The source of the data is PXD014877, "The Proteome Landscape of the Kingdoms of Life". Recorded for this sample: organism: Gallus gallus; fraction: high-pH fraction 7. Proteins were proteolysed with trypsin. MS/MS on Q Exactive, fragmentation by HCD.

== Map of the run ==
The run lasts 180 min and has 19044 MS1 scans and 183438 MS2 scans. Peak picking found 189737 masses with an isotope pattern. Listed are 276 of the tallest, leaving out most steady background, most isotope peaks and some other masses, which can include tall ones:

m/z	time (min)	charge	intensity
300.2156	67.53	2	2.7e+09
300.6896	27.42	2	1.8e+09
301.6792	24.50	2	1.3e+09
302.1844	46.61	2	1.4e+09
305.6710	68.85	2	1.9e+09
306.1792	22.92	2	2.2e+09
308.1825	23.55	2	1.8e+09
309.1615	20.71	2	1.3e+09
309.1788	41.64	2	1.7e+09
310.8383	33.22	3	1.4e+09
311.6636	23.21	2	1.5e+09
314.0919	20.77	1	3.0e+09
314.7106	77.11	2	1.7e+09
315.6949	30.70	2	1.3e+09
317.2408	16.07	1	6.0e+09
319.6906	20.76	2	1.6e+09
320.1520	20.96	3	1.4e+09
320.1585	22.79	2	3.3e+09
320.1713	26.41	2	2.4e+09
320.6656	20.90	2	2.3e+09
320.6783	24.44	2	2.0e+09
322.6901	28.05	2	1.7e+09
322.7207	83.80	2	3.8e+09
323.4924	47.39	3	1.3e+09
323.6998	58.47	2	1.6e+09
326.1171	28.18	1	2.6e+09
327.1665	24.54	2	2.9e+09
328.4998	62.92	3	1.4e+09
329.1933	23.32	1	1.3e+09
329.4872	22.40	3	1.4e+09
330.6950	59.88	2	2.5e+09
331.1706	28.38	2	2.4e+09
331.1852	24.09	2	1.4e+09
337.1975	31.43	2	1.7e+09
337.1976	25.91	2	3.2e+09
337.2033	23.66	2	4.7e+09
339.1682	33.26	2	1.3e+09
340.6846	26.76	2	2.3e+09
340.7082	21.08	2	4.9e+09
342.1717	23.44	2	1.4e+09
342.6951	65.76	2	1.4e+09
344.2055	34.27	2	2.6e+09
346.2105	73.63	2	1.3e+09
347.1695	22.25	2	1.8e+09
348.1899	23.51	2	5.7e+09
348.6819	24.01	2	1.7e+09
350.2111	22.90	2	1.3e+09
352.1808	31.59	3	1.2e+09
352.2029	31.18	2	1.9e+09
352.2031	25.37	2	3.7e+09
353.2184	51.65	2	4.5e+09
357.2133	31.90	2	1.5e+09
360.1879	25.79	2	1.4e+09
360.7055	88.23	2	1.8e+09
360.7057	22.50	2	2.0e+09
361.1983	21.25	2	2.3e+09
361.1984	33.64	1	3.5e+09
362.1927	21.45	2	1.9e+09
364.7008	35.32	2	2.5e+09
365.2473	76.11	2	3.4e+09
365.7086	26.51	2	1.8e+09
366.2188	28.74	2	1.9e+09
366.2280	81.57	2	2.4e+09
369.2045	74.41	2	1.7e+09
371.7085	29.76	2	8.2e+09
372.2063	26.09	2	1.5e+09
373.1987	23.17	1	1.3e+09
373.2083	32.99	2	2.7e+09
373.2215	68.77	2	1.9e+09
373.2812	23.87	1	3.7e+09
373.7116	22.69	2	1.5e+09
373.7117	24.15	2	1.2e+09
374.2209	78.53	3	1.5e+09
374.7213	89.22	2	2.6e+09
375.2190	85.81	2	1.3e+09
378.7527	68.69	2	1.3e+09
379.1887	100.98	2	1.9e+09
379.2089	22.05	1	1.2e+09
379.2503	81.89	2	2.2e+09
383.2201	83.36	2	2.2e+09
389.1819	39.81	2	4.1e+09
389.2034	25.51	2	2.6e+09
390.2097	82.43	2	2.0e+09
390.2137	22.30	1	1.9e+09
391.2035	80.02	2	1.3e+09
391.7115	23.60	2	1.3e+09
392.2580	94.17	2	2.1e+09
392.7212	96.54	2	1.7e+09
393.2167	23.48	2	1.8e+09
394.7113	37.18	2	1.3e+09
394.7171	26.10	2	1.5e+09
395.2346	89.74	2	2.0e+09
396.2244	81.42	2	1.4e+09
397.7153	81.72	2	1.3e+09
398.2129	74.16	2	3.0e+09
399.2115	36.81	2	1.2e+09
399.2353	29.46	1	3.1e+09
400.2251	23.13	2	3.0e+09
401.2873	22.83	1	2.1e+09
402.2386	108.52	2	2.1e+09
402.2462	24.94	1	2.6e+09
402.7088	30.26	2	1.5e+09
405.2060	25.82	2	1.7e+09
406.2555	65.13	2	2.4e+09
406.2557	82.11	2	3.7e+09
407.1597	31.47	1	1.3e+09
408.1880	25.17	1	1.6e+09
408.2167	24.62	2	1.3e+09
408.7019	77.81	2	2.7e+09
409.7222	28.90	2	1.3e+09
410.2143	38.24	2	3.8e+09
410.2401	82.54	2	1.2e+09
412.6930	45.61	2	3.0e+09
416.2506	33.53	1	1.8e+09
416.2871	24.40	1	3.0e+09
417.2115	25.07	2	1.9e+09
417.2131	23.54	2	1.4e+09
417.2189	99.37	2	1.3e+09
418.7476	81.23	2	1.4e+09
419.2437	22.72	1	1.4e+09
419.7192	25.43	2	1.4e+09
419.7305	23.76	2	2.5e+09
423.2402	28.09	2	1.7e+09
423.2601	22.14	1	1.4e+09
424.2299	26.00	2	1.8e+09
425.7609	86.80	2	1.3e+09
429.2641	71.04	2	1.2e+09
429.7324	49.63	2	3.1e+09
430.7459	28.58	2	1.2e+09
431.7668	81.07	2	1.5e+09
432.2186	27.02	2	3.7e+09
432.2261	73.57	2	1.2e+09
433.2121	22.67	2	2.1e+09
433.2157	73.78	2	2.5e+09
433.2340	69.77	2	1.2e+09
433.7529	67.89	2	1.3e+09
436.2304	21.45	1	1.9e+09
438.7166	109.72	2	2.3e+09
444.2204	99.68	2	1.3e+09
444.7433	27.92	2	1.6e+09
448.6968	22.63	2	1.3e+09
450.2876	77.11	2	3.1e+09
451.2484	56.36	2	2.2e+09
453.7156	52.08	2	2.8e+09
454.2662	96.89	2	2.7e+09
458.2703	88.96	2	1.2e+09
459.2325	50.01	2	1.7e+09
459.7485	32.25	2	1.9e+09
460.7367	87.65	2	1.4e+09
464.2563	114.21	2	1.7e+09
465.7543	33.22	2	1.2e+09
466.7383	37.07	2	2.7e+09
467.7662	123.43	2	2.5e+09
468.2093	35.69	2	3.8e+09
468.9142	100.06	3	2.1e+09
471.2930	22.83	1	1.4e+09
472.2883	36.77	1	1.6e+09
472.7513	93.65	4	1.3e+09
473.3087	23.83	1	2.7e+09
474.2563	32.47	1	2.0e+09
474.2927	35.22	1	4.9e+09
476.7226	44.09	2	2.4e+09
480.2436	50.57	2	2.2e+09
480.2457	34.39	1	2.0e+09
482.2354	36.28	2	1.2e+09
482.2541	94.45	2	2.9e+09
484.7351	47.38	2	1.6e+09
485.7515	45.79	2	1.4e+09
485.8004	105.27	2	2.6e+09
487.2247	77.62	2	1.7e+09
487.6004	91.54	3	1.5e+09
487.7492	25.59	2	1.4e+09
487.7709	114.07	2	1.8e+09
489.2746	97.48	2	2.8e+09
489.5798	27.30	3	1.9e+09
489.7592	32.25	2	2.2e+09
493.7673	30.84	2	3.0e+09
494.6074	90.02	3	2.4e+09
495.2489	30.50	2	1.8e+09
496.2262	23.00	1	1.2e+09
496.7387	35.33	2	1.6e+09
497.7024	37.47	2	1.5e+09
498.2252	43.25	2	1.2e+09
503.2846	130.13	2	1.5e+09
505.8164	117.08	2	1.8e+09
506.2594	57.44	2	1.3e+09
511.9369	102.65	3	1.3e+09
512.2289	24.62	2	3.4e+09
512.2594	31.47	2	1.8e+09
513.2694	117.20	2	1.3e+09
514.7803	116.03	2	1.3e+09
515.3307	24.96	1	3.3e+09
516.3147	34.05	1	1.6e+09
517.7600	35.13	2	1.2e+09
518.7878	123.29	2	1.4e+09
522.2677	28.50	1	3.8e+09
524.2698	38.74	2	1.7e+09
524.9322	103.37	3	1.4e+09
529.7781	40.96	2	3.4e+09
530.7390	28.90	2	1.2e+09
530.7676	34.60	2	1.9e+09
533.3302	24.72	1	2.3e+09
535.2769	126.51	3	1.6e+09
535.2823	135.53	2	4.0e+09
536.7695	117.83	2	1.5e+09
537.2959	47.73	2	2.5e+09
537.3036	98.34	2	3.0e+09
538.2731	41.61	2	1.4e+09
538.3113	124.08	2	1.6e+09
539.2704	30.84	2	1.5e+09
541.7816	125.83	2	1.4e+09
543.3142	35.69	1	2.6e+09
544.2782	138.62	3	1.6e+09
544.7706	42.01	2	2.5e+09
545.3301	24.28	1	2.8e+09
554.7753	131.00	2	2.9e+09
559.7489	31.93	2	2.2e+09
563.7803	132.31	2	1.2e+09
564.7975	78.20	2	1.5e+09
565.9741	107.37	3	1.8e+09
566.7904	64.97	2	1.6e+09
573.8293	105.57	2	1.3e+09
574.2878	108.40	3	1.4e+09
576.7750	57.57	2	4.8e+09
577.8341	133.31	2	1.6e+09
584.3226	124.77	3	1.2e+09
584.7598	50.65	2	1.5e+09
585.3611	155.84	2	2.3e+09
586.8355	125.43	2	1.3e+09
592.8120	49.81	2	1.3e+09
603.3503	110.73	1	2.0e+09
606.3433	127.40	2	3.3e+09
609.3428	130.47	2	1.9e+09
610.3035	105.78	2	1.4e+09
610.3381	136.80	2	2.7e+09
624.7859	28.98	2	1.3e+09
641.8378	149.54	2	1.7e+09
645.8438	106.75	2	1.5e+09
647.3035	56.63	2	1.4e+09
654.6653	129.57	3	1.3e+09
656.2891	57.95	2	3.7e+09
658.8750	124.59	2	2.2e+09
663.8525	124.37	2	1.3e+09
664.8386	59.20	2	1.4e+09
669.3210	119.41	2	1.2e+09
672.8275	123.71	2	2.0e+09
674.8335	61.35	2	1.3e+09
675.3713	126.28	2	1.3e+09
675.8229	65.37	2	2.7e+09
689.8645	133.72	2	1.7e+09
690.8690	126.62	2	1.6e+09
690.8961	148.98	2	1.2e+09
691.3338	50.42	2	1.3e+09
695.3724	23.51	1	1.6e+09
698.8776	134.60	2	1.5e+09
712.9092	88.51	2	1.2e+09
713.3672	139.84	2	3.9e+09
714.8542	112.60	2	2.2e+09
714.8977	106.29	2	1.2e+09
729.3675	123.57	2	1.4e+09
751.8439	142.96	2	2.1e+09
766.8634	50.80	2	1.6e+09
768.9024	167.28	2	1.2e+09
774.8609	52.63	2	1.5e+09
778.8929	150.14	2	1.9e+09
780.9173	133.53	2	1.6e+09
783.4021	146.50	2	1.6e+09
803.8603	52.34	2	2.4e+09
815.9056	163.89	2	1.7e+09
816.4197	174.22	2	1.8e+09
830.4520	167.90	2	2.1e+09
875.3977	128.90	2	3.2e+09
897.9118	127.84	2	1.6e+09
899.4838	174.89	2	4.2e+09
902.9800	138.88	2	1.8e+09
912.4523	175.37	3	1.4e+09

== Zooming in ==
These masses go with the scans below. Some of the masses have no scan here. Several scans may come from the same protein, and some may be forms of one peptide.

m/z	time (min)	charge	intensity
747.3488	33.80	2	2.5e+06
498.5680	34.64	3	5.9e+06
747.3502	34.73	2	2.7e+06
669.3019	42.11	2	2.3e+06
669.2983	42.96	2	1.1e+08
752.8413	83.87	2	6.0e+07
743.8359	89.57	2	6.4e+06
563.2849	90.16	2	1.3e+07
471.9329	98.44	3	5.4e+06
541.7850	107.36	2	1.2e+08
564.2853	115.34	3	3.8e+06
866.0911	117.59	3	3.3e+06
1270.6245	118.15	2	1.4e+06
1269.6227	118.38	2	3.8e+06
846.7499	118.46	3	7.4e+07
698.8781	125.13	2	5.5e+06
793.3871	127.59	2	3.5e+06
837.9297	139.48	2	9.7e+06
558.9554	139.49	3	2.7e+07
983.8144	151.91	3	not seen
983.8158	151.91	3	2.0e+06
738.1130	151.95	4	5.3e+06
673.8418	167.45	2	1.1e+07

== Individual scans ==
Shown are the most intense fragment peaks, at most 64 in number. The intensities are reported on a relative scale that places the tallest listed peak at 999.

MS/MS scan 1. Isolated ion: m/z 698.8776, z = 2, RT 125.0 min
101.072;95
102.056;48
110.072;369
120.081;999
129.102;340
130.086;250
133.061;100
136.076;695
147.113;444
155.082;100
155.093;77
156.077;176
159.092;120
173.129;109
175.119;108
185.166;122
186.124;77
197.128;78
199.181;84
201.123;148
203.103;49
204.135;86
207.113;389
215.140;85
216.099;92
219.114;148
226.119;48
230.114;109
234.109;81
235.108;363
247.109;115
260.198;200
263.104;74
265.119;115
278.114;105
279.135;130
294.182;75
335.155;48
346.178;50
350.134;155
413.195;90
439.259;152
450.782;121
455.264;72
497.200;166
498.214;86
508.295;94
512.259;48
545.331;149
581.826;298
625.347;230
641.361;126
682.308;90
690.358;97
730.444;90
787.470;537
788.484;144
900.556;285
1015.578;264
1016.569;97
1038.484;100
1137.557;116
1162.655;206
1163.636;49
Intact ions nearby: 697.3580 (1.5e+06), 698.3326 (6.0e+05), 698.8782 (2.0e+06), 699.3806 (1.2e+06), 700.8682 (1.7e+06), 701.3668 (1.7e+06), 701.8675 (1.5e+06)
Explained peaks:
102.06,Imm-E
120.08,Imm-F
129.10,y1-H2O
130.09,y1-NH3
147.11,y1
207.11,a2
235.11,b2
260.20,y2
263.10,internal FD
350.13,internal SFD
450.78,y8²⁺
497.20,b4
508.30,y9²⁺
545.33,y5
581.83,y10²⁺
625.35,y11²⁺
690.36,precursor-NH3²⁺
730.44,y6
787.47,y7
900.56,y8
1015.58,y9
1038.48,b9
1137.56,b10
1162.66,y10
Candidates, best first:
- FSFDLGK[Carbamidomethyl]GEVIK - 75%
Source protein: peptidylprolyl isomerase (FKBP4, A0A3Q2U9P1), if the peptide is right

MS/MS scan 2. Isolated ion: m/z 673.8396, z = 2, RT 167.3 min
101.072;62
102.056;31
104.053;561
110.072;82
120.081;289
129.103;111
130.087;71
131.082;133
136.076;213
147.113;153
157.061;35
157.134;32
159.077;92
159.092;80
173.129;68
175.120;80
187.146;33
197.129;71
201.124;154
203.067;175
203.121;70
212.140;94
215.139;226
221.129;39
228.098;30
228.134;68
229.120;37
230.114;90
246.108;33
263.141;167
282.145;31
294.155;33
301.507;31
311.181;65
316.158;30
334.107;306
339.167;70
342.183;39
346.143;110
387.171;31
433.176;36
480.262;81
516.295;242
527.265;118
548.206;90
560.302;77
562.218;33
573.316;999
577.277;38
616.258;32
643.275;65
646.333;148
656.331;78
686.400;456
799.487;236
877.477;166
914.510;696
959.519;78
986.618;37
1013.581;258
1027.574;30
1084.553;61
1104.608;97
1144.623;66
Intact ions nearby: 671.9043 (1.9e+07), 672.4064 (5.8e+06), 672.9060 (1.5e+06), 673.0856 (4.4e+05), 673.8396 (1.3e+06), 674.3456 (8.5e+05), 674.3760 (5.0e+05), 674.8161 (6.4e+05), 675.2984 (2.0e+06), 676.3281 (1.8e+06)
Explained peaks:
104.05,Imm-M
120.08,Imm-F
201.12,internal DL-CO
203.07,b2
229.12,internal DL
263.14,y2
311.18,internal GPR
334.11,b3
346.14,internal DMV
433.18,b4
516.30,y4
548.21,b5
573.32,y5
643.28,b6-H2O
686.40,y6
799.49,y7
914.51,y8
1013.58,y9
1084.55,b10
1144.62,y10
Candidates, best first:
- SDMVDLLGPRPF - 99%
Source protein: AFG3 like matrix AAA peptidase subunit 2 (AFG3L2, A0A8V0X9X4)

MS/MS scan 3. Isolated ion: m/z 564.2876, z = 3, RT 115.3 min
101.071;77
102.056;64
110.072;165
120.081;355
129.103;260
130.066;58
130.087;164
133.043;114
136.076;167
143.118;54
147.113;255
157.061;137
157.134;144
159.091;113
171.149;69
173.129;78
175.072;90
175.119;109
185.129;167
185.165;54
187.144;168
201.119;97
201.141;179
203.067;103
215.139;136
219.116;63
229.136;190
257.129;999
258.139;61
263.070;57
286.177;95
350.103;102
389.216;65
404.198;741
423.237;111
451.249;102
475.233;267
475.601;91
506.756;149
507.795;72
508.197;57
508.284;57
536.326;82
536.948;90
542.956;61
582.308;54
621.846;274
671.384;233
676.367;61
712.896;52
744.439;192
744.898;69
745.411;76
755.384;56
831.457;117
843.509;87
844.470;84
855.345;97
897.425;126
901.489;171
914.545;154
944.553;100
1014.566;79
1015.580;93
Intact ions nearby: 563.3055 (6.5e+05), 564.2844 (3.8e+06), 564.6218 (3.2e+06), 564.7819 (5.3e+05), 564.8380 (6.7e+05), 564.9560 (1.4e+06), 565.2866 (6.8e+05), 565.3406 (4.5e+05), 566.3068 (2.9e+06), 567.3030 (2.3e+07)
Explained peaks:
102.06,Imm-E
120.08,Imm-F
129.10,y1-H2O
130.07,y2-NH3²⁺
130.09,y1-NH3
147.11,y1
175.07,a2
203.07,b2
350.10,b3
451.25,y8²⁺
507.80,y9²⁺
542.96,precursor-CH4SO³⁺
621.85,y11²⁺
671.38,y12²⁺
712.90,y13-CH4SO²⁺
744.90,y13²⁺
844.47,y7
901.49,y8
1014.57,y9
Candidates, best first:
- SDM[Oxidation]VDLLGPRPFAEK - 99%
Source protein: AFG3 like matrix AAA peptidase subunit 2 (AFG3L2, A0A8V0X9X4)

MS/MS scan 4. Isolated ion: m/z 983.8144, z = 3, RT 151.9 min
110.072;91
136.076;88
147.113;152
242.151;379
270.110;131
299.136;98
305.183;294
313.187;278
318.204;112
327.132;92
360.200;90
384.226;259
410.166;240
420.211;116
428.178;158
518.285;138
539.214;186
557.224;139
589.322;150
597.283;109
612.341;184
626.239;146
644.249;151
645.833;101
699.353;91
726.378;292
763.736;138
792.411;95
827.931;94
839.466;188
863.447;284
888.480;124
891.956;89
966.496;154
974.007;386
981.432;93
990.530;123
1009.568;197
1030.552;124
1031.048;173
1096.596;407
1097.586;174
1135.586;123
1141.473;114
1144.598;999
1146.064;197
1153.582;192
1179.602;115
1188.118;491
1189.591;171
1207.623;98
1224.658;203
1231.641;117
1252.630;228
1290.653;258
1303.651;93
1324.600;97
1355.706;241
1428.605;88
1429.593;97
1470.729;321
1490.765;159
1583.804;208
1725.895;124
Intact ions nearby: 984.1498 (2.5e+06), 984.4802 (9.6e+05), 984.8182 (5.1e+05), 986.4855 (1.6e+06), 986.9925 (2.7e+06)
Explained peaks:
110.07,Imm-H
136.08,Imm-Y
147.11,y1
270.11,b3-H2O
305.18,y3
327.13,b4-H2O
420.21,y4
428.18,b5-H2O
557.22,b6-H2O
644.25,b7-H2O
645.83,y11²⁺
699.35,internal PMIGDK[Carbamidomethyl]
974.01,y17²⁺
990.53,y9
1030.55,y18²⁺
1031.05,y18²⁺ iso1
1135.59,y10-H2O
1144.60,y20²⁺
1153.58,y10
1179.60,y21-NH3²⁺
1188.12,y21²⁺
1252.63,y22²⁺
1290.65,y11
1490.77,y13
Candidates, best first:
- EGTGTESPMIGDK[Carbamidomethyl]VTVHYTGWLLDGTK - 35%
Source protein: peptidylprolyl isomerase (FKBP4, A0A3Q2U9P1), if the peptide is right

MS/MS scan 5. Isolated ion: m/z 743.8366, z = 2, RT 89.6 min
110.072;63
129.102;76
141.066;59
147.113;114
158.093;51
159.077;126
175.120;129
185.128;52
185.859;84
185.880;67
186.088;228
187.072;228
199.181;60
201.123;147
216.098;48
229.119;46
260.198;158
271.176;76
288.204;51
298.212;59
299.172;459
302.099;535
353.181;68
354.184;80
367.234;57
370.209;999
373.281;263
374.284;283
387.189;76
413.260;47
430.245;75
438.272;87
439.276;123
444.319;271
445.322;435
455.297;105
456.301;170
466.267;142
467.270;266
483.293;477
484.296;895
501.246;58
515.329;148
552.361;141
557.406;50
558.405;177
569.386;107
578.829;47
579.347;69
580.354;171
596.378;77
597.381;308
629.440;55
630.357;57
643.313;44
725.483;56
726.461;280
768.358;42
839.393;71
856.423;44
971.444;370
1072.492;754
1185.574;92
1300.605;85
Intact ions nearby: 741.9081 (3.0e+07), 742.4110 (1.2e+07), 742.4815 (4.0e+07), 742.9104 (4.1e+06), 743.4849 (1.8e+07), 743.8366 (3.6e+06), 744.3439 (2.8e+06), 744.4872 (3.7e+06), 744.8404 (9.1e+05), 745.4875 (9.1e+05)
Explained peaks:
158.09,y1-NH3
159.08,a2
175.12,y1
187.07,b2
271.18,y2-NH3
288.20,y2
302.10,b3
515.33,y5
630.36,y6
839.39,y8-NH3
856.42,y8
971.44,y9
1072.49,y10
1185.57,y11
1300.61,y12
Candidates, best first:
- GEDLTDD[Dehydrated]EDGGIIR - 65%
- GEDLTDDE[Dehydrated]DGGIIR - 20%
The fragments leave the site open.
Source protein: peptidylprolyl isomerase (FKBP4, A0A3Q2U9P1)

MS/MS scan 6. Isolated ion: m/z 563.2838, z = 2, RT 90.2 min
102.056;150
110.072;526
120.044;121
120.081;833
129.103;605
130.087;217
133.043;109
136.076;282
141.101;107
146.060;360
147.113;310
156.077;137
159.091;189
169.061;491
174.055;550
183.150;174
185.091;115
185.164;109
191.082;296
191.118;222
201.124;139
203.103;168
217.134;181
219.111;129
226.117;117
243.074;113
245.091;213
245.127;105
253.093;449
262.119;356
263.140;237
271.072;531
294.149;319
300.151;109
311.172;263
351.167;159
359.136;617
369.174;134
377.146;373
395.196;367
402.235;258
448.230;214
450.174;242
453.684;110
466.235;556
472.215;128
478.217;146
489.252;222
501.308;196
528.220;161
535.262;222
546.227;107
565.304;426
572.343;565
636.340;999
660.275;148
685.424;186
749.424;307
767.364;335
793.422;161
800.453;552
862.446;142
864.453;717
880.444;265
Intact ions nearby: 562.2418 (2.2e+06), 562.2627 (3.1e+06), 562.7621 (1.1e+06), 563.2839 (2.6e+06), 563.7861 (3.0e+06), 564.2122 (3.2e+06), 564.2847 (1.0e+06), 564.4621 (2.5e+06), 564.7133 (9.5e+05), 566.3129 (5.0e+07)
Explained peaks:
129.10,y1-H2O
130.09,y1-NH3
147.11,y1
159.09,Imm-W
262.12,b2
294.15,y2
359.14,b3-H2O
377.15,b3
395.20,y3
402.24,y4-CH4SO
466.24,y4
472.22,b4-H2O
501.31,y5-CH4SO
565.30,y5
572.34,y6-CH4SO
636.34,y6
685.42,y7-CH4SO
749.42,y7
800.45,y8-CH4SO
864.45,y8
Candidates, best first:
- AW[Trp->Kynurenin]DIAVATM[Oxidation]K - 85%
Source protein: peptidylprolyl isomerase (FKBP4, A0A3Q2U9P1)

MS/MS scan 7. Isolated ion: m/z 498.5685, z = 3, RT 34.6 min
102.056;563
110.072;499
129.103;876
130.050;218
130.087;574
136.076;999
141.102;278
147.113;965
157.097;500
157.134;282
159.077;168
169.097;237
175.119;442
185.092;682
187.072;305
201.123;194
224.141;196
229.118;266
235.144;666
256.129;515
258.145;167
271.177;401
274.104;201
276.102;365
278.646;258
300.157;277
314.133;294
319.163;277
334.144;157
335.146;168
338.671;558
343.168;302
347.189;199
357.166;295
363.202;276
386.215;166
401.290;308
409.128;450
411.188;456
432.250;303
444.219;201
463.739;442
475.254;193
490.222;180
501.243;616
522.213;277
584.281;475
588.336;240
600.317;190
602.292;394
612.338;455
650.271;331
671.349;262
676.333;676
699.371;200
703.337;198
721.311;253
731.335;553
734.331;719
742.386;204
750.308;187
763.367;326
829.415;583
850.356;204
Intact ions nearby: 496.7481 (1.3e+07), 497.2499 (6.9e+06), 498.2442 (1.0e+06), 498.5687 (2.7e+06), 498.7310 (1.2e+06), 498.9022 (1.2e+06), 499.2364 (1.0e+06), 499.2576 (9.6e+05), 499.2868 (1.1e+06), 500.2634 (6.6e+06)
Explained peaks:
102.06,Imm-E
129.10,y1-H2O
130.09,y1-NH3
147.11,y1
319.16,y3
338.67,y6²⁺
357.17,b7-H2O²⁺
432.25,y4
444.22,b4
501.24,b5
584.28,b6-H2O
602.29,b6
612.34,y6-CH4SO
676.33,y6
699.37,y7-CH4SO
703.34,a7
731.34,b7
763.37,y7
Candidates, best first:
- REGTGTESPM[Oxidation]IGDK - 99%
Source protein: peptidylprolyl isomerase (FKBP4, A0A3Q2U9P1)

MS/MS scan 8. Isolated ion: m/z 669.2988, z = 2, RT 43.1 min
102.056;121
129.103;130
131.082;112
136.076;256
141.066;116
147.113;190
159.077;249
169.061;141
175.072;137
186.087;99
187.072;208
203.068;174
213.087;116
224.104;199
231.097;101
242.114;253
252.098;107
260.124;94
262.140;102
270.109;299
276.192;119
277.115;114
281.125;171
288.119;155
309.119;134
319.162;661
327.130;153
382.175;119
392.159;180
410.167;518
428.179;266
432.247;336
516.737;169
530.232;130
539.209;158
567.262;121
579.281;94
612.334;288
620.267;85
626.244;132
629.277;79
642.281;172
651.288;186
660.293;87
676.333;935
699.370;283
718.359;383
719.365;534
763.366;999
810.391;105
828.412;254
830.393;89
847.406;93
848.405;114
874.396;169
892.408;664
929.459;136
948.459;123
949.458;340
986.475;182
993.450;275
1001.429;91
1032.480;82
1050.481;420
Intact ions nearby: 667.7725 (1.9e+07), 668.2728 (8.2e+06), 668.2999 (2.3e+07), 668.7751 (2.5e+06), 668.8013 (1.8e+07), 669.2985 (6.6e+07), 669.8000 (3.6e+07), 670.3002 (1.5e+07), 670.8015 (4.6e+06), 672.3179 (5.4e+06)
Relative to scan 7, this peptide measures about 156.10 Da lighter. Recurring here: that scan's y1, y3, y4, y6 and y7. Shifted by that mass: scan 7's b4 to 288.12 (b3 here).
Explained peaks:
102.06,a1
129.10,y1-H2O
147.11,y1
159.08,a2
169.06,b2-H2O
187.07,b2
213.09,internal TE-H2O
231.10,internal TE
260.12,a3
262.14,y2
270.11,b3-H2O
288.12,b3
319.16,y3
327.13,b4-H2O
428.18,b5-H2O
432.25,y4
516.74,y10-H2O²⁺
530.23,internal PM[Oxidation]IGD
567.26,y11-H2O²⁺
579.28,y5
612.33,y6-CH4SO
660.29,precursor-H2O²⁺
676.33,y6
699.37,y7-CH4SO
763.37,y7
828.41,y8-CH4SO
874.40,y8-H2O
892.41,y8
929.46,y9-CH4SO
986.48,y10-CH4SO
993.45,y9
1001.43,b10-H2O
1050.48,y10
Candidates, best first:
- EGTGTESPM[Oxidation]IGDK - 99%
Source protein: peptidylprolyl isomerase (FKBP4, A0A3Q2U9P1)

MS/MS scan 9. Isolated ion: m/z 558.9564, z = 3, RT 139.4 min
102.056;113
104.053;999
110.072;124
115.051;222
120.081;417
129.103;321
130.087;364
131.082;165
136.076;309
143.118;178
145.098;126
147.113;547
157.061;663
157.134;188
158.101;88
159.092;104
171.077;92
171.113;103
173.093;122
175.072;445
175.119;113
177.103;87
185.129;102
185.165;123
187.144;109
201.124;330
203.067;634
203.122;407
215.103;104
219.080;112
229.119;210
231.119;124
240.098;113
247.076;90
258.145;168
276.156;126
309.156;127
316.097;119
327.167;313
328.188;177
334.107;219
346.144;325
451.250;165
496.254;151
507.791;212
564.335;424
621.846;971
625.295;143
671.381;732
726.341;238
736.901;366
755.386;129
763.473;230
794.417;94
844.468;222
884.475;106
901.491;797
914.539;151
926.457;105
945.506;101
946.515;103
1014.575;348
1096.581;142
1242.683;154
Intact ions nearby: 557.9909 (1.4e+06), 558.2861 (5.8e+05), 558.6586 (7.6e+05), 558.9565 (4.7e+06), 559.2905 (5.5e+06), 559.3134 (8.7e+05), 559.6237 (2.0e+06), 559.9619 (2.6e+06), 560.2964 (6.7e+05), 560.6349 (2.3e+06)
Against scan 3, the neutral mass is about 15.99 Da lighter. Recurring here: that scan's y1, y7, y8, y8²⁺, y9, y9²⁺, y11²⁺ and y12²⁺. Moved by the same mass, divided by the ion's charge: that scan's b3 to 334.11, y13²⁺ to 736.90.
Explained peaks:
102.06,Imm-E
104.05,Imm-M
120.08,Imm-F
129.10,y1-H2O
130.09,y1-NH3
143.12,internal LG-CO
147.11,y1
171.11,internal LG
175.07,a2
201.12,internal DL-CO
203.07,b2
203.12,internal MV-CO
215.10,internal VD
219.08,internal DM-CO
229.12,internal DL
231.12,internal MV
247.08,internal DM
258.15,y2-H2O
276.16,y2
316.10,b3-H2O
328.19,internal VDL
334.11,b3
346.14,internal DMV
451.25,y8²⁺
507.79,y9²⁺
564.34,y10²⁺
621.85,y11²⁺
671.38,y12²⁺
736.90,y13²⁺
794.42,y14²⁺
844.47,y7
901.49,y8
1014.58,y9
1242.68,y11
Candidates, best first:
- SDMVDLLGPRPFAEK - 99%
Source protein: AFG3 like matrix AAA peptidase subunit 2 (AFG3L2, A0A8V0X9X4)

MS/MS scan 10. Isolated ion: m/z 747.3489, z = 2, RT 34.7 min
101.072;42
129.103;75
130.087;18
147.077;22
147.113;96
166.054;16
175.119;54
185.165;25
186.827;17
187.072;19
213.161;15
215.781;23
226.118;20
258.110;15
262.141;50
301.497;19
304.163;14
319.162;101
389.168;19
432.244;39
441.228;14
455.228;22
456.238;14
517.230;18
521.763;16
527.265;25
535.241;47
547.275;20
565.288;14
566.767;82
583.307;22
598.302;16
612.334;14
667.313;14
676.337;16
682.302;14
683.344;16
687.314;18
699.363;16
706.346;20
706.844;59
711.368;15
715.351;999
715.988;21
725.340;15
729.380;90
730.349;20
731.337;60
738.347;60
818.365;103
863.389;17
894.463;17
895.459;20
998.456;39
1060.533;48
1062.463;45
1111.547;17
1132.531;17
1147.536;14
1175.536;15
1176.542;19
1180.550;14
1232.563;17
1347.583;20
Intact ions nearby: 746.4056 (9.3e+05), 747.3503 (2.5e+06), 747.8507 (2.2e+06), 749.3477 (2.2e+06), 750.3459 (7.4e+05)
Same neutral mass as scan 7, in a different charge state and at about the same time. The peaks in common include scan 7's b7, y1, y3, y4 and y6.
Explained peaks:
129.10,y1-H2O
130.09,y1-NH3
147.11,y1
262.14,y2
319.16,y3
389.17,internal TGTE
432.24,y4
517.23,y10-NH3²⁺
612.33,y6-CH4SO
676.34,y6
715.35,precursor-CH4SO²⁺
731.34,b7
738.35,precursor-H2O²⁺
818.37,b8
998.46,b10-CH4SO
1062.46,b10
1111.55,b11-CH4SO
1175.54,b11
1176.54,b11 iso1
1232.56,b12
1347.58,b13
Candidates, best first:
- REGTGTESPM[Oxidation]IGDK - 90%
Source protein: peptidylprolyl isomerase (FKBP4, A0A3Q2U9P1)

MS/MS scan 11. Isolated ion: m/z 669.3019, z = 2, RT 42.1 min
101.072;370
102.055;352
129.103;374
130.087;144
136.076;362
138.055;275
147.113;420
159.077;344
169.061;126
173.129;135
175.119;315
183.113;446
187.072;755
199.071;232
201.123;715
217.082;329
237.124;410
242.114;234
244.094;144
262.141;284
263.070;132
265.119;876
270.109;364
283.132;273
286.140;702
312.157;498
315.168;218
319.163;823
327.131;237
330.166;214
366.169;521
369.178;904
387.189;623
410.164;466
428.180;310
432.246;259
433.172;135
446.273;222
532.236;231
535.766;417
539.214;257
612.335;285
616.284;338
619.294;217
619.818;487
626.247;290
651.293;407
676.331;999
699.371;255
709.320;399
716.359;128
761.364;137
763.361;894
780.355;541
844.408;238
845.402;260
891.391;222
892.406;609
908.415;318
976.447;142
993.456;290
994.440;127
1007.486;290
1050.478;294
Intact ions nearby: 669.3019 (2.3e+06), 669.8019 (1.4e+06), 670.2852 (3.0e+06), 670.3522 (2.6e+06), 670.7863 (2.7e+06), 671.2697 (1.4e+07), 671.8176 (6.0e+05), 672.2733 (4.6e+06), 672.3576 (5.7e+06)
The same precursor as scan 8. Recurring here: scan 8's y2, y3, y4, y6, y7, y8, y9 and y10.
Explained peaks:
102.06,a1
129.10,y1-H2O
130.09,y1-NH3
147.11,y1
159.08,a2
169.06,b2-H2O
187.07,b2
262.14,y2
270.11,b3-H2O
286.14,internal IGD
319.16,y3
327.13,b4-H2O
428.18,b5-H2O
432.25,y4
433.17,internal M[Oxidation]IGD
612.34,y6-CH4SO
676.33,y6
699.37,y7-CH4SO
763.36,y7
892.41,y8
993.46,y9
1050.48,y10
Candidates, best first:
- EGTGTESPM[Oxidation]IGDK - 90%
Source protein: peptidylprolyl isomerase (FKBP4, A0A3Q2U9P1)
Likely co-fragmented peptide: LSEVQASQAEM[Oxidation]K/2 at m/z 668.82, with b2 201.12, b3 330.17, y6 709.32, y7 780.36, y8 908.42, y9 1007.49

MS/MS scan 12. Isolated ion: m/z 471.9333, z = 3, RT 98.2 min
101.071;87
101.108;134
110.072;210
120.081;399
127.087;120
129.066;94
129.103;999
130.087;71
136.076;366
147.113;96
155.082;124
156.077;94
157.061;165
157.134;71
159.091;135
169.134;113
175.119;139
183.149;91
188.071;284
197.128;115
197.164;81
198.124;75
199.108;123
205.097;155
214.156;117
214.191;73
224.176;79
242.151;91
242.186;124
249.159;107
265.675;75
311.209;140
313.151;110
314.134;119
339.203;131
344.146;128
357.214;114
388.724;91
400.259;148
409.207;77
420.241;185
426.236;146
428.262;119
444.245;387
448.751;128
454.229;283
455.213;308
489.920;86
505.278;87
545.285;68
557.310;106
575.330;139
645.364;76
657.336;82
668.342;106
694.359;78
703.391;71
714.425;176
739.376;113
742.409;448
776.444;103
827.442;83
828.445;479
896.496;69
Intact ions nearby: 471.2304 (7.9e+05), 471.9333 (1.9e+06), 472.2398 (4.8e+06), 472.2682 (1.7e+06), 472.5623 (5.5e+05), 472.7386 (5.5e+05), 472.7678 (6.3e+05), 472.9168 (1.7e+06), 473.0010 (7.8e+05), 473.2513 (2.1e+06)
Explained peaks:
101.07,a1
136.08,Imm-Y
175.12,y1
214.16,a2
242.15,b2
265.68,y4²⁺
420.24,y7²⁺
448.75,y8²⁺
557.31,b5-H2O
645.36,y5
896.50,y8
Candidates, best first:
- QIYIGPPDIK[Carbamidomethyl]GR - 70%
Source protein: AFG3 like matrix AAA peptidase subunit 2 (AFG3L2, A0A8V0X9X4), if the peptide is right

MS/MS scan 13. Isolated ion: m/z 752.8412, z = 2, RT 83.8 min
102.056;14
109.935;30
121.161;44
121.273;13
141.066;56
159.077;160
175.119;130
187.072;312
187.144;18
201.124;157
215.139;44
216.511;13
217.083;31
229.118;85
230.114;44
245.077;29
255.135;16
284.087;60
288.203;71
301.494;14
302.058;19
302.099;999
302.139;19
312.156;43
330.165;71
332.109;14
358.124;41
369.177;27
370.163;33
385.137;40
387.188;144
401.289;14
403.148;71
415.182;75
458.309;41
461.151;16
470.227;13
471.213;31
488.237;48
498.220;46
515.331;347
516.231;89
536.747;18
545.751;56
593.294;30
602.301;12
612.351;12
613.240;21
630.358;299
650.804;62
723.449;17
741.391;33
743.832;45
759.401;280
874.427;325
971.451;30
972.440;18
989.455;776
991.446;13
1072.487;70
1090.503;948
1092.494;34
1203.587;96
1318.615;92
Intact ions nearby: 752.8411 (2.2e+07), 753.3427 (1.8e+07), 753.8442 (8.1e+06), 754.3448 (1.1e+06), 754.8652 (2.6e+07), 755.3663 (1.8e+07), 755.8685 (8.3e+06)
Explained peaks:
102.06,Imm-E
159.08,a2
175.12,y1
187.07,b2
187.14,internal LT-CO
201.12,internal DL-CO
215.14,internal LT
217.08,internal TD
229.12,internal DL
245.08,internal ED
284.09,b3-H2O
288.20,y2
302.10,b3
312.16,internal DLT-H2O
330.17,internal DLT
332.11,internal TDD
387.19,a4
401.29,y3
415.18,b4
458.31,y4
461.15,internal TDDE
488.24,a5
498.22,b5-H2O
515.33,y5
516.23,b5
536.75,y10-H2O²⁺
545.75,y10²⁺
593.29,y11-H2O²⁺
602.30,y11²⁺
612.35,y6-H2O
630.36,y6
650.80,y12-H2O²⁺
741.39,y7-H2O
743.83,precursor-H2O²⁺
759.40,y7
874.43,y8
971.45,y9-H2O
989.46,y9
1072.49,y10-H2O
1090.50,y10
1203.59,y11
1318.62,y12
Candidates, best first:
- GEDLTDDEDGGIIR - 99%
Source protein: peptidylprolyl isomerase (FKBP4, A0A3Q2U9P1)

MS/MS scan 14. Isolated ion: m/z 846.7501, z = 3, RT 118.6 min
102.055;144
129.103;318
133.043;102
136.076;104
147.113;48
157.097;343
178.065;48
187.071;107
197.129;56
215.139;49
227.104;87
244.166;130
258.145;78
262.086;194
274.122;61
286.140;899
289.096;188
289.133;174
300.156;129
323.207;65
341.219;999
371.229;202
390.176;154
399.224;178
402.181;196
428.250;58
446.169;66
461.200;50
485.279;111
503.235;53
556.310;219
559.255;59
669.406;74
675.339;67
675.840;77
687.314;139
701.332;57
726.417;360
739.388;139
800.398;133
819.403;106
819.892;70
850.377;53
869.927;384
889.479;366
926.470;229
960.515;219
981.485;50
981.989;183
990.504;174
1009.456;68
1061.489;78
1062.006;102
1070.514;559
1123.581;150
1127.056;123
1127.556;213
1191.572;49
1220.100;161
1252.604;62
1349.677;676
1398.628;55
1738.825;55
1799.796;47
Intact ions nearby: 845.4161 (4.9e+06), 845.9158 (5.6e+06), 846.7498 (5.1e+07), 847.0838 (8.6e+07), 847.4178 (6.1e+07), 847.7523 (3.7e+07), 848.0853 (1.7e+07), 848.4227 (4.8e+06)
Explained peaks:
102.06,Imm-E
129.10,a2
133.04,Imm-C(cam)
136.08,Imm-Y
147.11,y1
157.10,b2
187.07,internal GE
197.13,internal IT-H2O
215.14,internal IT
227.10,internal PE
244.17,y2
258.15,a3
262.09,internal TC[Carbamidomethyl]
274.12,internal IC[Carbamidomethyl]
286.14,b3
289.10,internal C[Carbamidomethyl]Q
289.13,internal C[Carbamidomethyl]K
300.16,internal GEI
323.21,y3-H2O
341.22,y3
371.23,a4
399.22,b4
402.18,internal IC[Carbamidomethyl]Q
428.25,y4
556.31,y6
559.26,b5
675.34,y13²⁺
675.84,y13²⁺ iso1
687.31,b6
726.42,y8
739.39,y14²⁺
800.40,b7
819.40,y15²⁺
869.93,y16²⁺
889.48,y9
926.47,y17²⁺
960.52,y10
981.49,y18-H2O²⁺
981.99,y18-NH3²⁺
990.50,y18²⁺
1062.01,y19-NH3²⁺
1070.51,y19²⁺
1123.58,y11
1127.06,y20²⁺
1127.56,y20²⁺ iso1
1191.57,y21²⁺
1220.10,y22²⁺
1349.68,y13
1398.63,b12-NH3
Candidates, best first:
- VGEIC[Carbamidomethyl]QITC[Carbamidomethyl]KPEYAYGLAGSPPK - 99%
Source protein: peptidylprolyl isomerase (FKBP4, A0A3Q2U9P1)

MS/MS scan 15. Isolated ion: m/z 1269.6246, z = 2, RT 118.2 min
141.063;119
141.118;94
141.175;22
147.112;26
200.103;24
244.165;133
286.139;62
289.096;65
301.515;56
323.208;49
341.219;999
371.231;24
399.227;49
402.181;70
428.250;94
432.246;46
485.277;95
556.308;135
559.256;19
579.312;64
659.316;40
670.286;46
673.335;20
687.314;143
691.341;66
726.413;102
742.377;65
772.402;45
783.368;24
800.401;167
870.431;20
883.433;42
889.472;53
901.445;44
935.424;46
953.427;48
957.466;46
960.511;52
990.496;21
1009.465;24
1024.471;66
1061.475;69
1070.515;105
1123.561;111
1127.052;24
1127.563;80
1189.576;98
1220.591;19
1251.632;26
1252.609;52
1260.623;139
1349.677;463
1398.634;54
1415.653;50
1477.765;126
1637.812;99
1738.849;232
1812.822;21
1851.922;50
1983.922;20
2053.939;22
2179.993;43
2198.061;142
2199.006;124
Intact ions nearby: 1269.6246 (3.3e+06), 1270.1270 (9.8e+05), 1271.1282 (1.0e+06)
The same neutral mass as scan 14, at another charge and at about the same time. Recurring here: scan 14's y8, y9, y10, y11, y13, y18²⁺, y19²⁺ and y20²⁺.
Explained peaks:
147.11,y1
244.17,y2
286.14,b3
289.10,internal C[Carbamidomethyl]Q
323.21,y3-H2O
341.22,y3
371.23,a4
399.23,b4
402.18,internal IC[Carbamidomethyl]Q
428.25,y4
485.28,y5
556.31,y6
559.26,b5
659.32,a6
670.29,b6-NH3
687.31,b6
726.41,y8
772.40,a7
783.37,b7-NH3
800.40,b7
883.43,b8-H2O
889.47,y9
901.45,b8
935.42,b16²⁺
960.51,y10
990.50,y18²⁺
1061.48,b9
1070.52,y19²⁺
1123.56,y11
1127.05,y20²⁺
1189.58,b10
1252.61,y12
1260.62,precursor-H2O²⁺
1349.68,y13
1398.63,b12-NH3
1415.65,b12
1477.77,y14
1637.81,y15
1738.85,y16
1812.82,b15
1851.92,y17
2053.94,b18
2179.99,b20-H2O
2198.06,b20
Candidates, best first:
- VGEIC[Carbamidomethyl]QITC[Carbamidomethyl]KPEYAYGLAGSPPK - 99%
Source protein: peptidylprolyl isomerase (FKBP4, A0A3Q2U9P1)

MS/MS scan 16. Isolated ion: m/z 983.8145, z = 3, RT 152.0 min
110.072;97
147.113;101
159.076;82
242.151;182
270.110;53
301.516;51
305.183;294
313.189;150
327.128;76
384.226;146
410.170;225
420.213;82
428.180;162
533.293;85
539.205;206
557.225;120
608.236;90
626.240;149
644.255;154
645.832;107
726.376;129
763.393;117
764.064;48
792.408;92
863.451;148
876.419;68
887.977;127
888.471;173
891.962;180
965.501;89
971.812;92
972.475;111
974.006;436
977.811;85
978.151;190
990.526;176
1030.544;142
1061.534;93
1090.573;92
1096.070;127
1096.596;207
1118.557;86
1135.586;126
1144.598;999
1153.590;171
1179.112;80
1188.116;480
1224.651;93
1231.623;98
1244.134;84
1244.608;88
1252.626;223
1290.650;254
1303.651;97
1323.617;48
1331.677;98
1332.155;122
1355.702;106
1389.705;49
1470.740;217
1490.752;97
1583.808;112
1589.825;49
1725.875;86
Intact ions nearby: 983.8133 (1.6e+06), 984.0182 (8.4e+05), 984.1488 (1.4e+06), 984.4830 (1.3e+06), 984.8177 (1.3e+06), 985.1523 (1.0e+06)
Explained peaks:
110.07,Imm-H
147.11,y1
159.08,a2
270.11,b3-H2O
305.18,y3
327.13,b4-H2O
420.21,y4
428.18,b5-H2O
533.29,y5
557.23,b6-H2O
644.26,b7-H2O
645.83,y11²⁺
887.98,y15²⁺
888.47,y15²⁺ iso1
965.50,y17-NH3²⁺
974.01,y17²⁺
977.81,precursor-H2O³⁺
978.15,precursor-NH3³⁺
990.53,y9
1030.54,y18²⁺
1096.07,y19²⁺
1135.59,y10-H2O
1144.60,y20²⁺
1153.59,y10
1179.11,y21-H2O²⁺
1188.12,y21²⁺
1244.13,y22-NH3²⁺
1252.63,y22²⁺
1290.65,y11
1331.68,y24²⁺
1389.71,y12
1490.75,y13
1589.83,y14
Candidates, best first:
- EGTGTESPMIGDK[Carbamidomethyl]VTVHYTGWLLDGTK - 90%
Source protein: peptidylprolyl isomerase (FKBP4, A0A3Q2U9P1)

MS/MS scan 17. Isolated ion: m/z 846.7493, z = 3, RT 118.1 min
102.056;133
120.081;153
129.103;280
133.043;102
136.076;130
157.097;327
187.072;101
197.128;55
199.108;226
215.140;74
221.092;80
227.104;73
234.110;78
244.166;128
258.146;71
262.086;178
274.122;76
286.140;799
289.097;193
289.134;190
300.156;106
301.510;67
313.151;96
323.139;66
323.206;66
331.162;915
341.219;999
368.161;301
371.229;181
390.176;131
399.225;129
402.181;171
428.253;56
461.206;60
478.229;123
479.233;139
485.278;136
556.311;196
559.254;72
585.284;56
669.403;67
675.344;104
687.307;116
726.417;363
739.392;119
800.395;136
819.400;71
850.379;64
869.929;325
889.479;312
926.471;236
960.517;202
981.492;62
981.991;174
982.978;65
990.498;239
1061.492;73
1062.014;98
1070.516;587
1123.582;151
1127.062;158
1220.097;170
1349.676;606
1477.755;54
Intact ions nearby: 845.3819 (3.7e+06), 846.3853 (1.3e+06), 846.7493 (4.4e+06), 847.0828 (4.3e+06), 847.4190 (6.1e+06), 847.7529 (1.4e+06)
Same precursor as scan 14 and at about the same time. Shared peaks include that scan's y14²⁺, y15²⁺, y16²⁺, y17²⁺, y18²⁺, y19²⁺, y20²⁺ and y22²⁺.
Explained peaks:
102.06,Imm-E
129.10,a2
133.04,Imm-C(cam)
136.08,Imm-Y
157.10,b2
187.07,internal GE
197.13,internal IT-H2O
199.11,internal PE-CO
215.14,internal IT
221.09,internal YG
227.10,internal PE
244.17,y2
258.15,a3
262.09,internal TC[Carbamidomethyl]
274.12,internal IC[Carbamidomethyl]
286.14,b3
289.10,internal C[Carbamidomethyl]Q
289.13,internal C[Carbamidomethyl]K
300.16,internal GEI
313.15,internal AGSP
323.21,y3-H2O
341.22,y3
371.23,a4
399.23,b4
402.18,internal IC[Carbamidomethyl]Q
428.25,y4
461.21,internal PEYA
485.28,y5
556.31,y6
559.25,b5
669.40,y7
675.34,y13²⁺
687.31,b6
726.42,y8
739.39,y14²⁺
800.40,b7
819.40,y15²⁺
869.93,y16²⁺
889.48,y9
926.47,y17²⁺
960.52,y10
981.49,y18-H2O²⁺
981.99,y18-NH3²⁺
982.98,b17-H2O²⁺
990.50,y18²⁺
1061.49,b9
1062.01,y19-NH3²⁺
1070.52,y19²⁺
1123.58,y11
1127.06,y20²⁺
1220.10,y22²⁺
1349.68,y13
1477.76,y14
Candidates, best first:
- VGEIC[Carbamidomethyl]QITC[Carbamidomethyl]KPEYAYGLAGSPPK - 99%
Source protein: peptidylprolyl isomerase (FKBP4, A0A3Q2U9P1)

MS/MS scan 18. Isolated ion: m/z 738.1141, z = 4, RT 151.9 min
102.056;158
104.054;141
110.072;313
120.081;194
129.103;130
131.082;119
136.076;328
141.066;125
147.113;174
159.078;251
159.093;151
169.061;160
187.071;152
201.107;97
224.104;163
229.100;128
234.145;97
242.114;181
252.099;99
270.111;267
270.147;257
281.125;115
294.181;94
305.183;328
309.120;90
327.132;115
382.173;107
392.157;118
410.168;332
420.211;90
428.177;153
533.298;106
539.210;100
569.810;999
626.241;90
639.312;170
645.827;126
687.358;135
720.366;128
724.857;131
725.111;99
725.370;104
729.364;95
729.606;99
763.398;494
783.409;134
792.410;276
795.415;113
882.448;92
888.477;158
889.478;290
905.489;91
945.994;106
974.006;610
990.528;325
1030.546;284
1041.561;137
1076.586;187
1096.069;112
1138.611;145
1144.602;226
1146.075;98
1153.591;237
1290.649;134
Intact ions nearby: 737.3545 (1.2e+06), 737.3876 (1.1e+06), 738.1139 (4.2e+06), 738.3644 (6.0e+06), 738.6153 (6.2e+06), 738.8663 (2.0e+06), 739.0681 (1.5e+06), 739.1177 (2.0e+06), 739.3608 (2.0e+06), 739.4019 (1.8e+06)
Same neutral mass as scan 16, at another charge and at about the same time. The peaks in common include that scan's y9, y10, y11, y11²⁺, y17²⁺, y18²⁺, y19²⁺ and y20²⁺.
Explained peaks:
102.06,a1
104.05,Imm-M
110.07,Imm-H
129.10,y1-H2O
136.08,Imm-Y
147.11,y1
159.08,a2
159.09,Imm-W
169.06,b2-H2O
187.07,b2
201.11,internal PM-CO
229.10,internal PM
270.11,b3-H2O
305.18,y3
327.13,b4-H2O
420.21,y4
428.18,b5-H2O
533.30,y5
645.83,y11²⁺
687.36,y18³⁺
763.40,y20³⁺
792.41,y21³⁺
795.42,y14²⁺
889.48,y8
974.01,y17²⁺
990.53,y9
1030.55,y18²⁺
1096.07,y19²⁺
1144.60,y20²⁺
1153.59,y10
1290.65,y11
Candidates, best first:
- EGTGTESPMIGDK[Carbamidomethyl]VTVHYTGWLLDGTK - 70%
Source protein: peptidylprolyl isomerase (FKBP4, A0A3Q2U9P1), if the peptide is right

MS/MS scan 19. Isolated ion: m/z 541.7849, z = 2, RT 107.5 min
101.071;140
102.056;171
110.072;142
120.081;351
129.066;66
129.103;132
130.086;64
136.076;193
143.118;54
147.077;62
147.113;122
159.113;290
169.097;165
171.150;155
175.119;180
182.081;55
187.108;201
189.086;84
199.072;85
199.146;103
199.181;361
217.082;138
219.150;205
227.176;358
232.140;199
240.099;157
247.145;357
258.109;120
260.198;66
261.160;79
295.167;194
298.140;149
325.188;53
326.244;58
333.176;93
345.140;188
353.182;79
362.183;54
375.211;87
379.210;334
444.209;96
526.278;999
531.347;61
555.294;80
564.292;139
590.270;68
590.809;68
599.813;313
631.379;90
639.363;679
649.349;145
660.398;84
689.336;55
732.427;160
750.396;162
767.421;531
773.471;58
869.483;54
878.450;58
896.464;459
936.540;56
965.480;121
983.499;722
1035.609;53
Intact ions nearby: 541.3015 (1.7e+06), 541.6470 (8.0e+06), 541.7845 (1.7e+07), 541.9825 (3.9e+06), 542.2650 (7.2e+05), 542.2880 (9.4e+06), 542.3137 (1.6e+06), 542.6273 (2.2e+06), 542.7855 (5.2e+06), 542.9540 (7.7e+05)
Explained peaks:
101.07,Imm-Q
102.06,Imm-E
120.08,Imm-F
159.11,a2
169.10,b2-H2O
175.12,y1
187.11,b2
189.09,internal SE-CO
199.07,internal SE-H2O
217.08,internal SE
232.14,y2
240.10,internal EQ-H2O
258.11,internal EQ
261.16,internal IF
298.14,b3-H2O
345.14,internal SEQ
362.18,y3-NH3
379.21,y3
444.21,b4
526.28,y4
639.36,y5
750.40,y6-NH3
767.42,y6
878.45,y7-H2O
896.46,y7
965.48,y8-H2O
983.50,y8
Candidates, best first:
- VSEQIFFGR - 99%
Source protein: AFG3 like matrix AAA peptidase subunit 2 (AFG3L2, A0A8V0X9X4)
Likely co-fragmented peptide: LLVVAGSGGHTTEILR/3 at m/z 541.65, with b2 227.18, b3 326.24, y5 631.38, y6 732.43, y7 869.48

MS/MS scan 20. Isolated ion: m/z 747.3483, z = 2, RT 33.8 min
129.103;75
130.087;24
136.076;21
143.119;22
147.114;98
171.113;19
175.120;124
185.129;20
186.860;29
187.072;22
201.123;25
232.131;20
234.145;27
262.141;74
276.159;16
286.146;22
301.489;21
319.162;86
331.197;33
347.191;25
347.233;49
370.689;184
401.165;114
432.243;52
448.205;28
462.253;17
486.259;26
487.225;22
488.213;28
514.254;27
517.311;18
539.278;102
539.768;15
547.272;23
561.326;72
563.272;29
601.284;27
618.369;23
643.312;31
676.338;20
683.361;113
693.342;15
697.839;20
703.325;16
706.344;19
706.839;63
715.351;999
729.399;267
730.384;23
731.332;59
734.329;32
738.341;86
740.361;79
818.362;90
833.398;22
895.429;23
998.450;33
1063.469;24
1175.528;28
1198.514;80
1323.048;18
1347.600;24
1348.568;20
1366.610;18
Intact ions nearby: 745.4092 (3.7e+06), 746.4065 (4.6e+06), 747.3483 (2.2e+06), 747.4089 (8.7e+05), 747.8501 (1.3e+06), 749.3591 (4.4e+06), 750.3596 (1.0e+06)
Same precursor as scan 10. Shared peaks include that scan's b8, b11, b13, y1, y2, y3, y4 and y6.
Explained peaks:
129.10,y1-H2O
130.09,y1-NH3
147.11,y1
262.14,y2
286.15,b2
319.16,y3
401.17,b8-NH3²⁺
432.24,y4
676.34,y6
715.35,precursor-CH4SO²⁺
731.33,b7
738.34,precursor-H2O²⁺
818.36,b8
998.45,b10-CH4SO
1175.53,b11
1347.60,b13
Candidates, best first:
- REGTGTESPM[Oxidation]IGDK - 99%
Source protein: peptidylprolyl isomerase (FKBP4, A0A3Q2U9P1)

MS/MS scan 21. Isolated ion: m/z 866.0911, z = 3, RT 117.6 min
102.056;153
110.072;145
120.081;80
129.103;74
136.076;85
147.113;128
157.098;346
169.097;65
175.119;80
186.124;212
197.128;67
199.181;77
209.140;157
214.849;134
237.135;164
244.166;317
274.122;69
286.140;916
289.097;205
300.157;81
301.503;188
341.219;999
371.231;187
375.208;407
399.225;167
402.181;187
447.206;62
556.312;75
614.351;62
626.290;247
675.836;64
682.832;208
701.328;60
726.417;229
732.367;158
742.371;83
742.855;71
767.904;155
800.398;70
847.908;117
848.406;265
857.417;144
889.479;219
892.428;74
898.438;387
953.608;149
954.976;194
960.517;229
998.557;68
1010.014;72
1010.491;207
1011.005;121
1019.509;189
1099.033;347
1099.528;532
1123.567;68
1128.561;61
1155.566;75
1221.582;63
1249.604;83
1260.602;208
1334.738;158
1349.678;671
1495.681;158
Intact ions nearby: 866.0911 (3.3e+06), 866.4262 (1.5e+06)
Compared with scan 15, this peptide measures about 58.02 Da heavier. Shared peaks include that scan's y1, y2, y3, y6, y8, y9, y10 and y13. Moved by the same mass, divided by the ion's charge: scan 15's y18²⁺ to 1019.51, y19²⁺ to 1099.53.
Explained peaks:
102.06,Imm-E
129.10,a2
136.08,Imm-Y
147.11,y1
157.10,b2
244.17,y2
274.12,internal IC[Carbamidomethyl]
286.14,b3
289.10,internal C[Carbamidomethyl]Q
300.16,internal GEI
341.22,y3
371.23,a4
399.23,b4
402.18,internal IC[Carbamidomethyl]Q
556.31,y6
726.42,y8
800.40,b7
848.41,y15²⁺
889.48,y9
960.52,y10
1010.49,y18-H2O²⁺
1019.51,y18²⁺
1099.53,y19²⁺
1349.68,y13
Candidates, best first:
- VGEIC[Carbamidomethyl]QITC[Carbamidomethyl]K[Carboxymethyl]PEYAYGLAGSPPK - 75%
Source protein: peptidylprolyl isomerase (FKBP4, A0A3Q2U9P1), if the peptide is right

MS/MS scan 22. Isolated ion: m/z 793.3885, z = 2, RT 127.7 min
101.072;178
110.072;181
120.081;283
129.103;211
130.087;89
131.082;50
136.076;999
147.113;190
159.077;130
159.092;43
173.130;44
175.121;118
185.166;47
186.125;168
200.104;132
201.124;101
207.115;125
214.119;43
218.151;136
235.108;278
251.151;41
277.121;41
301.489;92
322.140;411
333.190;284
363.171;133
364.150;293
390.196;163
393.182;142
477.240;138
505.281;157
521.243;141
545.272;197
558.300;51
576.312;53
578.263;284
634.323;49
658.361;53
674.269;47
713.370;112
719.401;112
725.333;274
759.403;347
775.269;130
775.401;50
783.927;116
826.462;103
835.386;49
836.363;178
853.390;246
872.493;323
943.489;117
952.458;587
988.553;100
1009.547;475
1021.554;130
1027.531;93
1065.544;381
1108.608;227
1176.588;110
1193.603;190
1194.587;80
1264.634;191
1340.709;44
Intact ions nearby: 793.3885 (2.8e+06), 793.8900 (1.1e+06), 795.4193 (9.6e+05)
Explained peaks:
101.07,Imm-Q
120.08,Imm-F
129.10,y1-H2O
130.09,y1-NH3
131.08,a2
136.08,Imm-Y
147.11,y1
159.08,b2
200.10,internal AQ
207.12,internal AY-CO
235.11,internal AY
322.14,b3
363.17,internal YAQ
390.20,y3
393.18,b4
521.24,b5
578.26,y5
634.32,b6
725.33,y6
835.39,y7-H2O
836.36,y7-NH3
853.39,y7
952.46,y8
1065.54,b10
1176.59,y10-NH3
1193.60,y10
1264.63,y11
Candidates, best first:
- SAYAQIVQFGMNEK - 99%
Source protein: AFG3 like matrix AAA peptidase subunit 2 (AFG3L2, A0A8V0X9X4)

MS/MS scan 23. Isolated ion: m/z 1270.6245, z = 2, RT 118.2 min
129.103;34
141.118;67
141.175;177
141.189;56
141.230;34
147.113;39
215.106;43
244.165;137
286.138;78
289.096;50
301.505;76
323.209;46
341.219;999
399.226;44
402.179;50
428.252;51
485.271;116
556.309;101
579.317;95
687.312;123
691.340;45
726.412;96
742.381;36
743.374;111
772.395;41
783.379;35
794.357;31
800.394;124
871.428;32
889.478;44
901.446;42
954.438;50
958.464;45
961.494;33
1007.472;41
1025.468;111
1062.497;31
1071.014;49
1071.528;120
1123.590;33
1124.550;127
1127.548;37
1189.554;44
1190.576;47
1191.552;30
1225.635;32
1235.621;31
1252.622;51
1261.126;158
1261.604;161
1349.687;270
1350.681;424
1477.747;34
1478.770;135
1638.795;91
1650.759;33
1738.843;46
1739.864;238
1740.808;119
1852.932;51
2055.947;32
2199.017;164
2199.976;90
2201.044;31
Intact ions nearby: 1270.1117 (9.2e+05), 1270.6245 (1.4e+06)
Explained peaks:
129.10,a2
147.11,y1
244.17,y2
286.14,b3
289.10,internal C[Carbamidomethyl]Q
323.21,y3-H2O
341.22,y3
399.23,b4
402.18,internal IC[Carbamidomethyl]Q
428.25,y4
485.27,y5
556.31,y6
687.31,b6
726.41,y8
783.38,b7-NH3
800.39,b7
889.48,y9
901.45,b8
1123.59,y11
1189.55,b10
1252.62,y12
1261.13,precursor-NH3²⁺
1349.69,y13
1350.68,y13 iso1
1477.75,y14
1738.84,y16
Candidates, best first:
- VGEIC[Carbamidomethyl]QITC[Carbamidomethyl]KPEYAYGLAGSPPK at M+2 - 99%
Source protein: peptidylprolyl isomerase (FKBP4, A0A3Q2U9P1)

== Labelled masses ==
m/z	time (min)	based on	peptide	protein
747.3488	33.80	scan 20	REGTGTESPM[Oxidation]IGDK	FKBP4
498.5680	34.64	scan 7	REGTGTESPM[Oxidation]IGDK	FKBP4
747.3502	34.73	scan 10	REGTGTESPM[Oxidation]IGDK	FKBP4
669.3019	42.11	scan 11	EGTGTESPM[Oxidation]IGDK	FKBP4
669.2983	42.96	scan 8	EGTGTESPM[Oxidation]IGDK	FKBP4
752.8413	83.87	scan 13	GEDLTDDEDGGIIR	FKBP4
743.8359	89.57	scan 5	GEDLTDD[Dehydrated]EDGGIIR (site uncertain)	FKBP4
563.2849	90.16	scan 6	AW[Trp->Kynurenin]DIAVATM[Oxidation]K	FKBP4
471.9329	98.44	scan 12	QIYIGPPDIK[Carbamidomethyl]GR (uncertain)	AFG3L2, if the peptide is right
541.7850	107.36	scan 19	VSEQIFFGR	AFG3L2
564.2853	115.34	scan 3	SDM[Oxidation]VDLLGPRPFAEK	AFG3L2
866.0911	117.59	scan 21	VGEIC[Carbamidomethyl]QITC[Carbamidomethyl]K[Carboxymethyl]PEYAYGLAGSPPK (uncertain)	FKBP4, if the peptide is right
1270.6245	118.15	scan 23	VGEIC[Carbamidomethyl]QITC[Carbamidomethyl]KPEYAYGLAGSPPK at M+2	FKBP4
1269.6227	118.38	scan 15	VGEIC[Carbamidomethyl]QITC[Carbamidomethyl]KPEYAYGLAGSPPK	FKBP4
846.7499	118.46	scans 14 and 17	VGEIC[Carbamidomethyl]QITC[Carbamidomethyl]KPEYAYGLAGSPPK	FKBP4
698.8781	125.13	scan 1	FSFDLGK[Carbamidomethyl]GEVIK (uncertain)	FKBP4, if the peptide is right
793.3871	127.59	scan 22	SAYAQIVQFGMNEK	AFG3L2
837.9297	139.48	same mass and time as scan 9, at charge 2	SDMVDLLGPRPFAEK	AFG3L2
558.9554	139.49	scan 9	SDMVDLLGPRPFAEK	AFG3L2
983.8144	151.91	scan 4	EGTGTESPMIGDK[Carbamidomethyl]VTVHYTGWLLDGTK (only a guess)	FKBP4, if the peptide is right
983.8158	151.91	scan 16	EGTGTESPMIGDK[Carbamidomethyl]VTVHYTGWLLDGTK	FKBP4
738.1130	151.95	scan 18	EGTGTESPMIGDK[Carbamidomethyl]VTVHYTGWLLDGTK (uncertain)	FKBP4, if the peptide is right
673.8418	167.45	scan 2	SDMVDLLGPRPF	AFG3L2

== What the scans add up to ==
- Scans 2, 3, 9, 19 and 22: 4 peptides of AFG3 like matrix AAA peptidase subunit 2 (AFG3L2, A0A8V0X9X4). These scans cover residues 634-642, 657-670 and 740-754 of its 806 residues. Scan 12 may belong here too.
- Scans 5, 6, 7, 8, 10, 11, 13, 14, 15, 16, 17, 20 and 23: 6 peptides of peptidylprolyl isomerase (FKBP4, A0A3Q2U9P1). These scans cover residues 32-59, 82-114 and 132-145 of its 464 residues. Scans 1, 4, 18 and 21 may belong here too.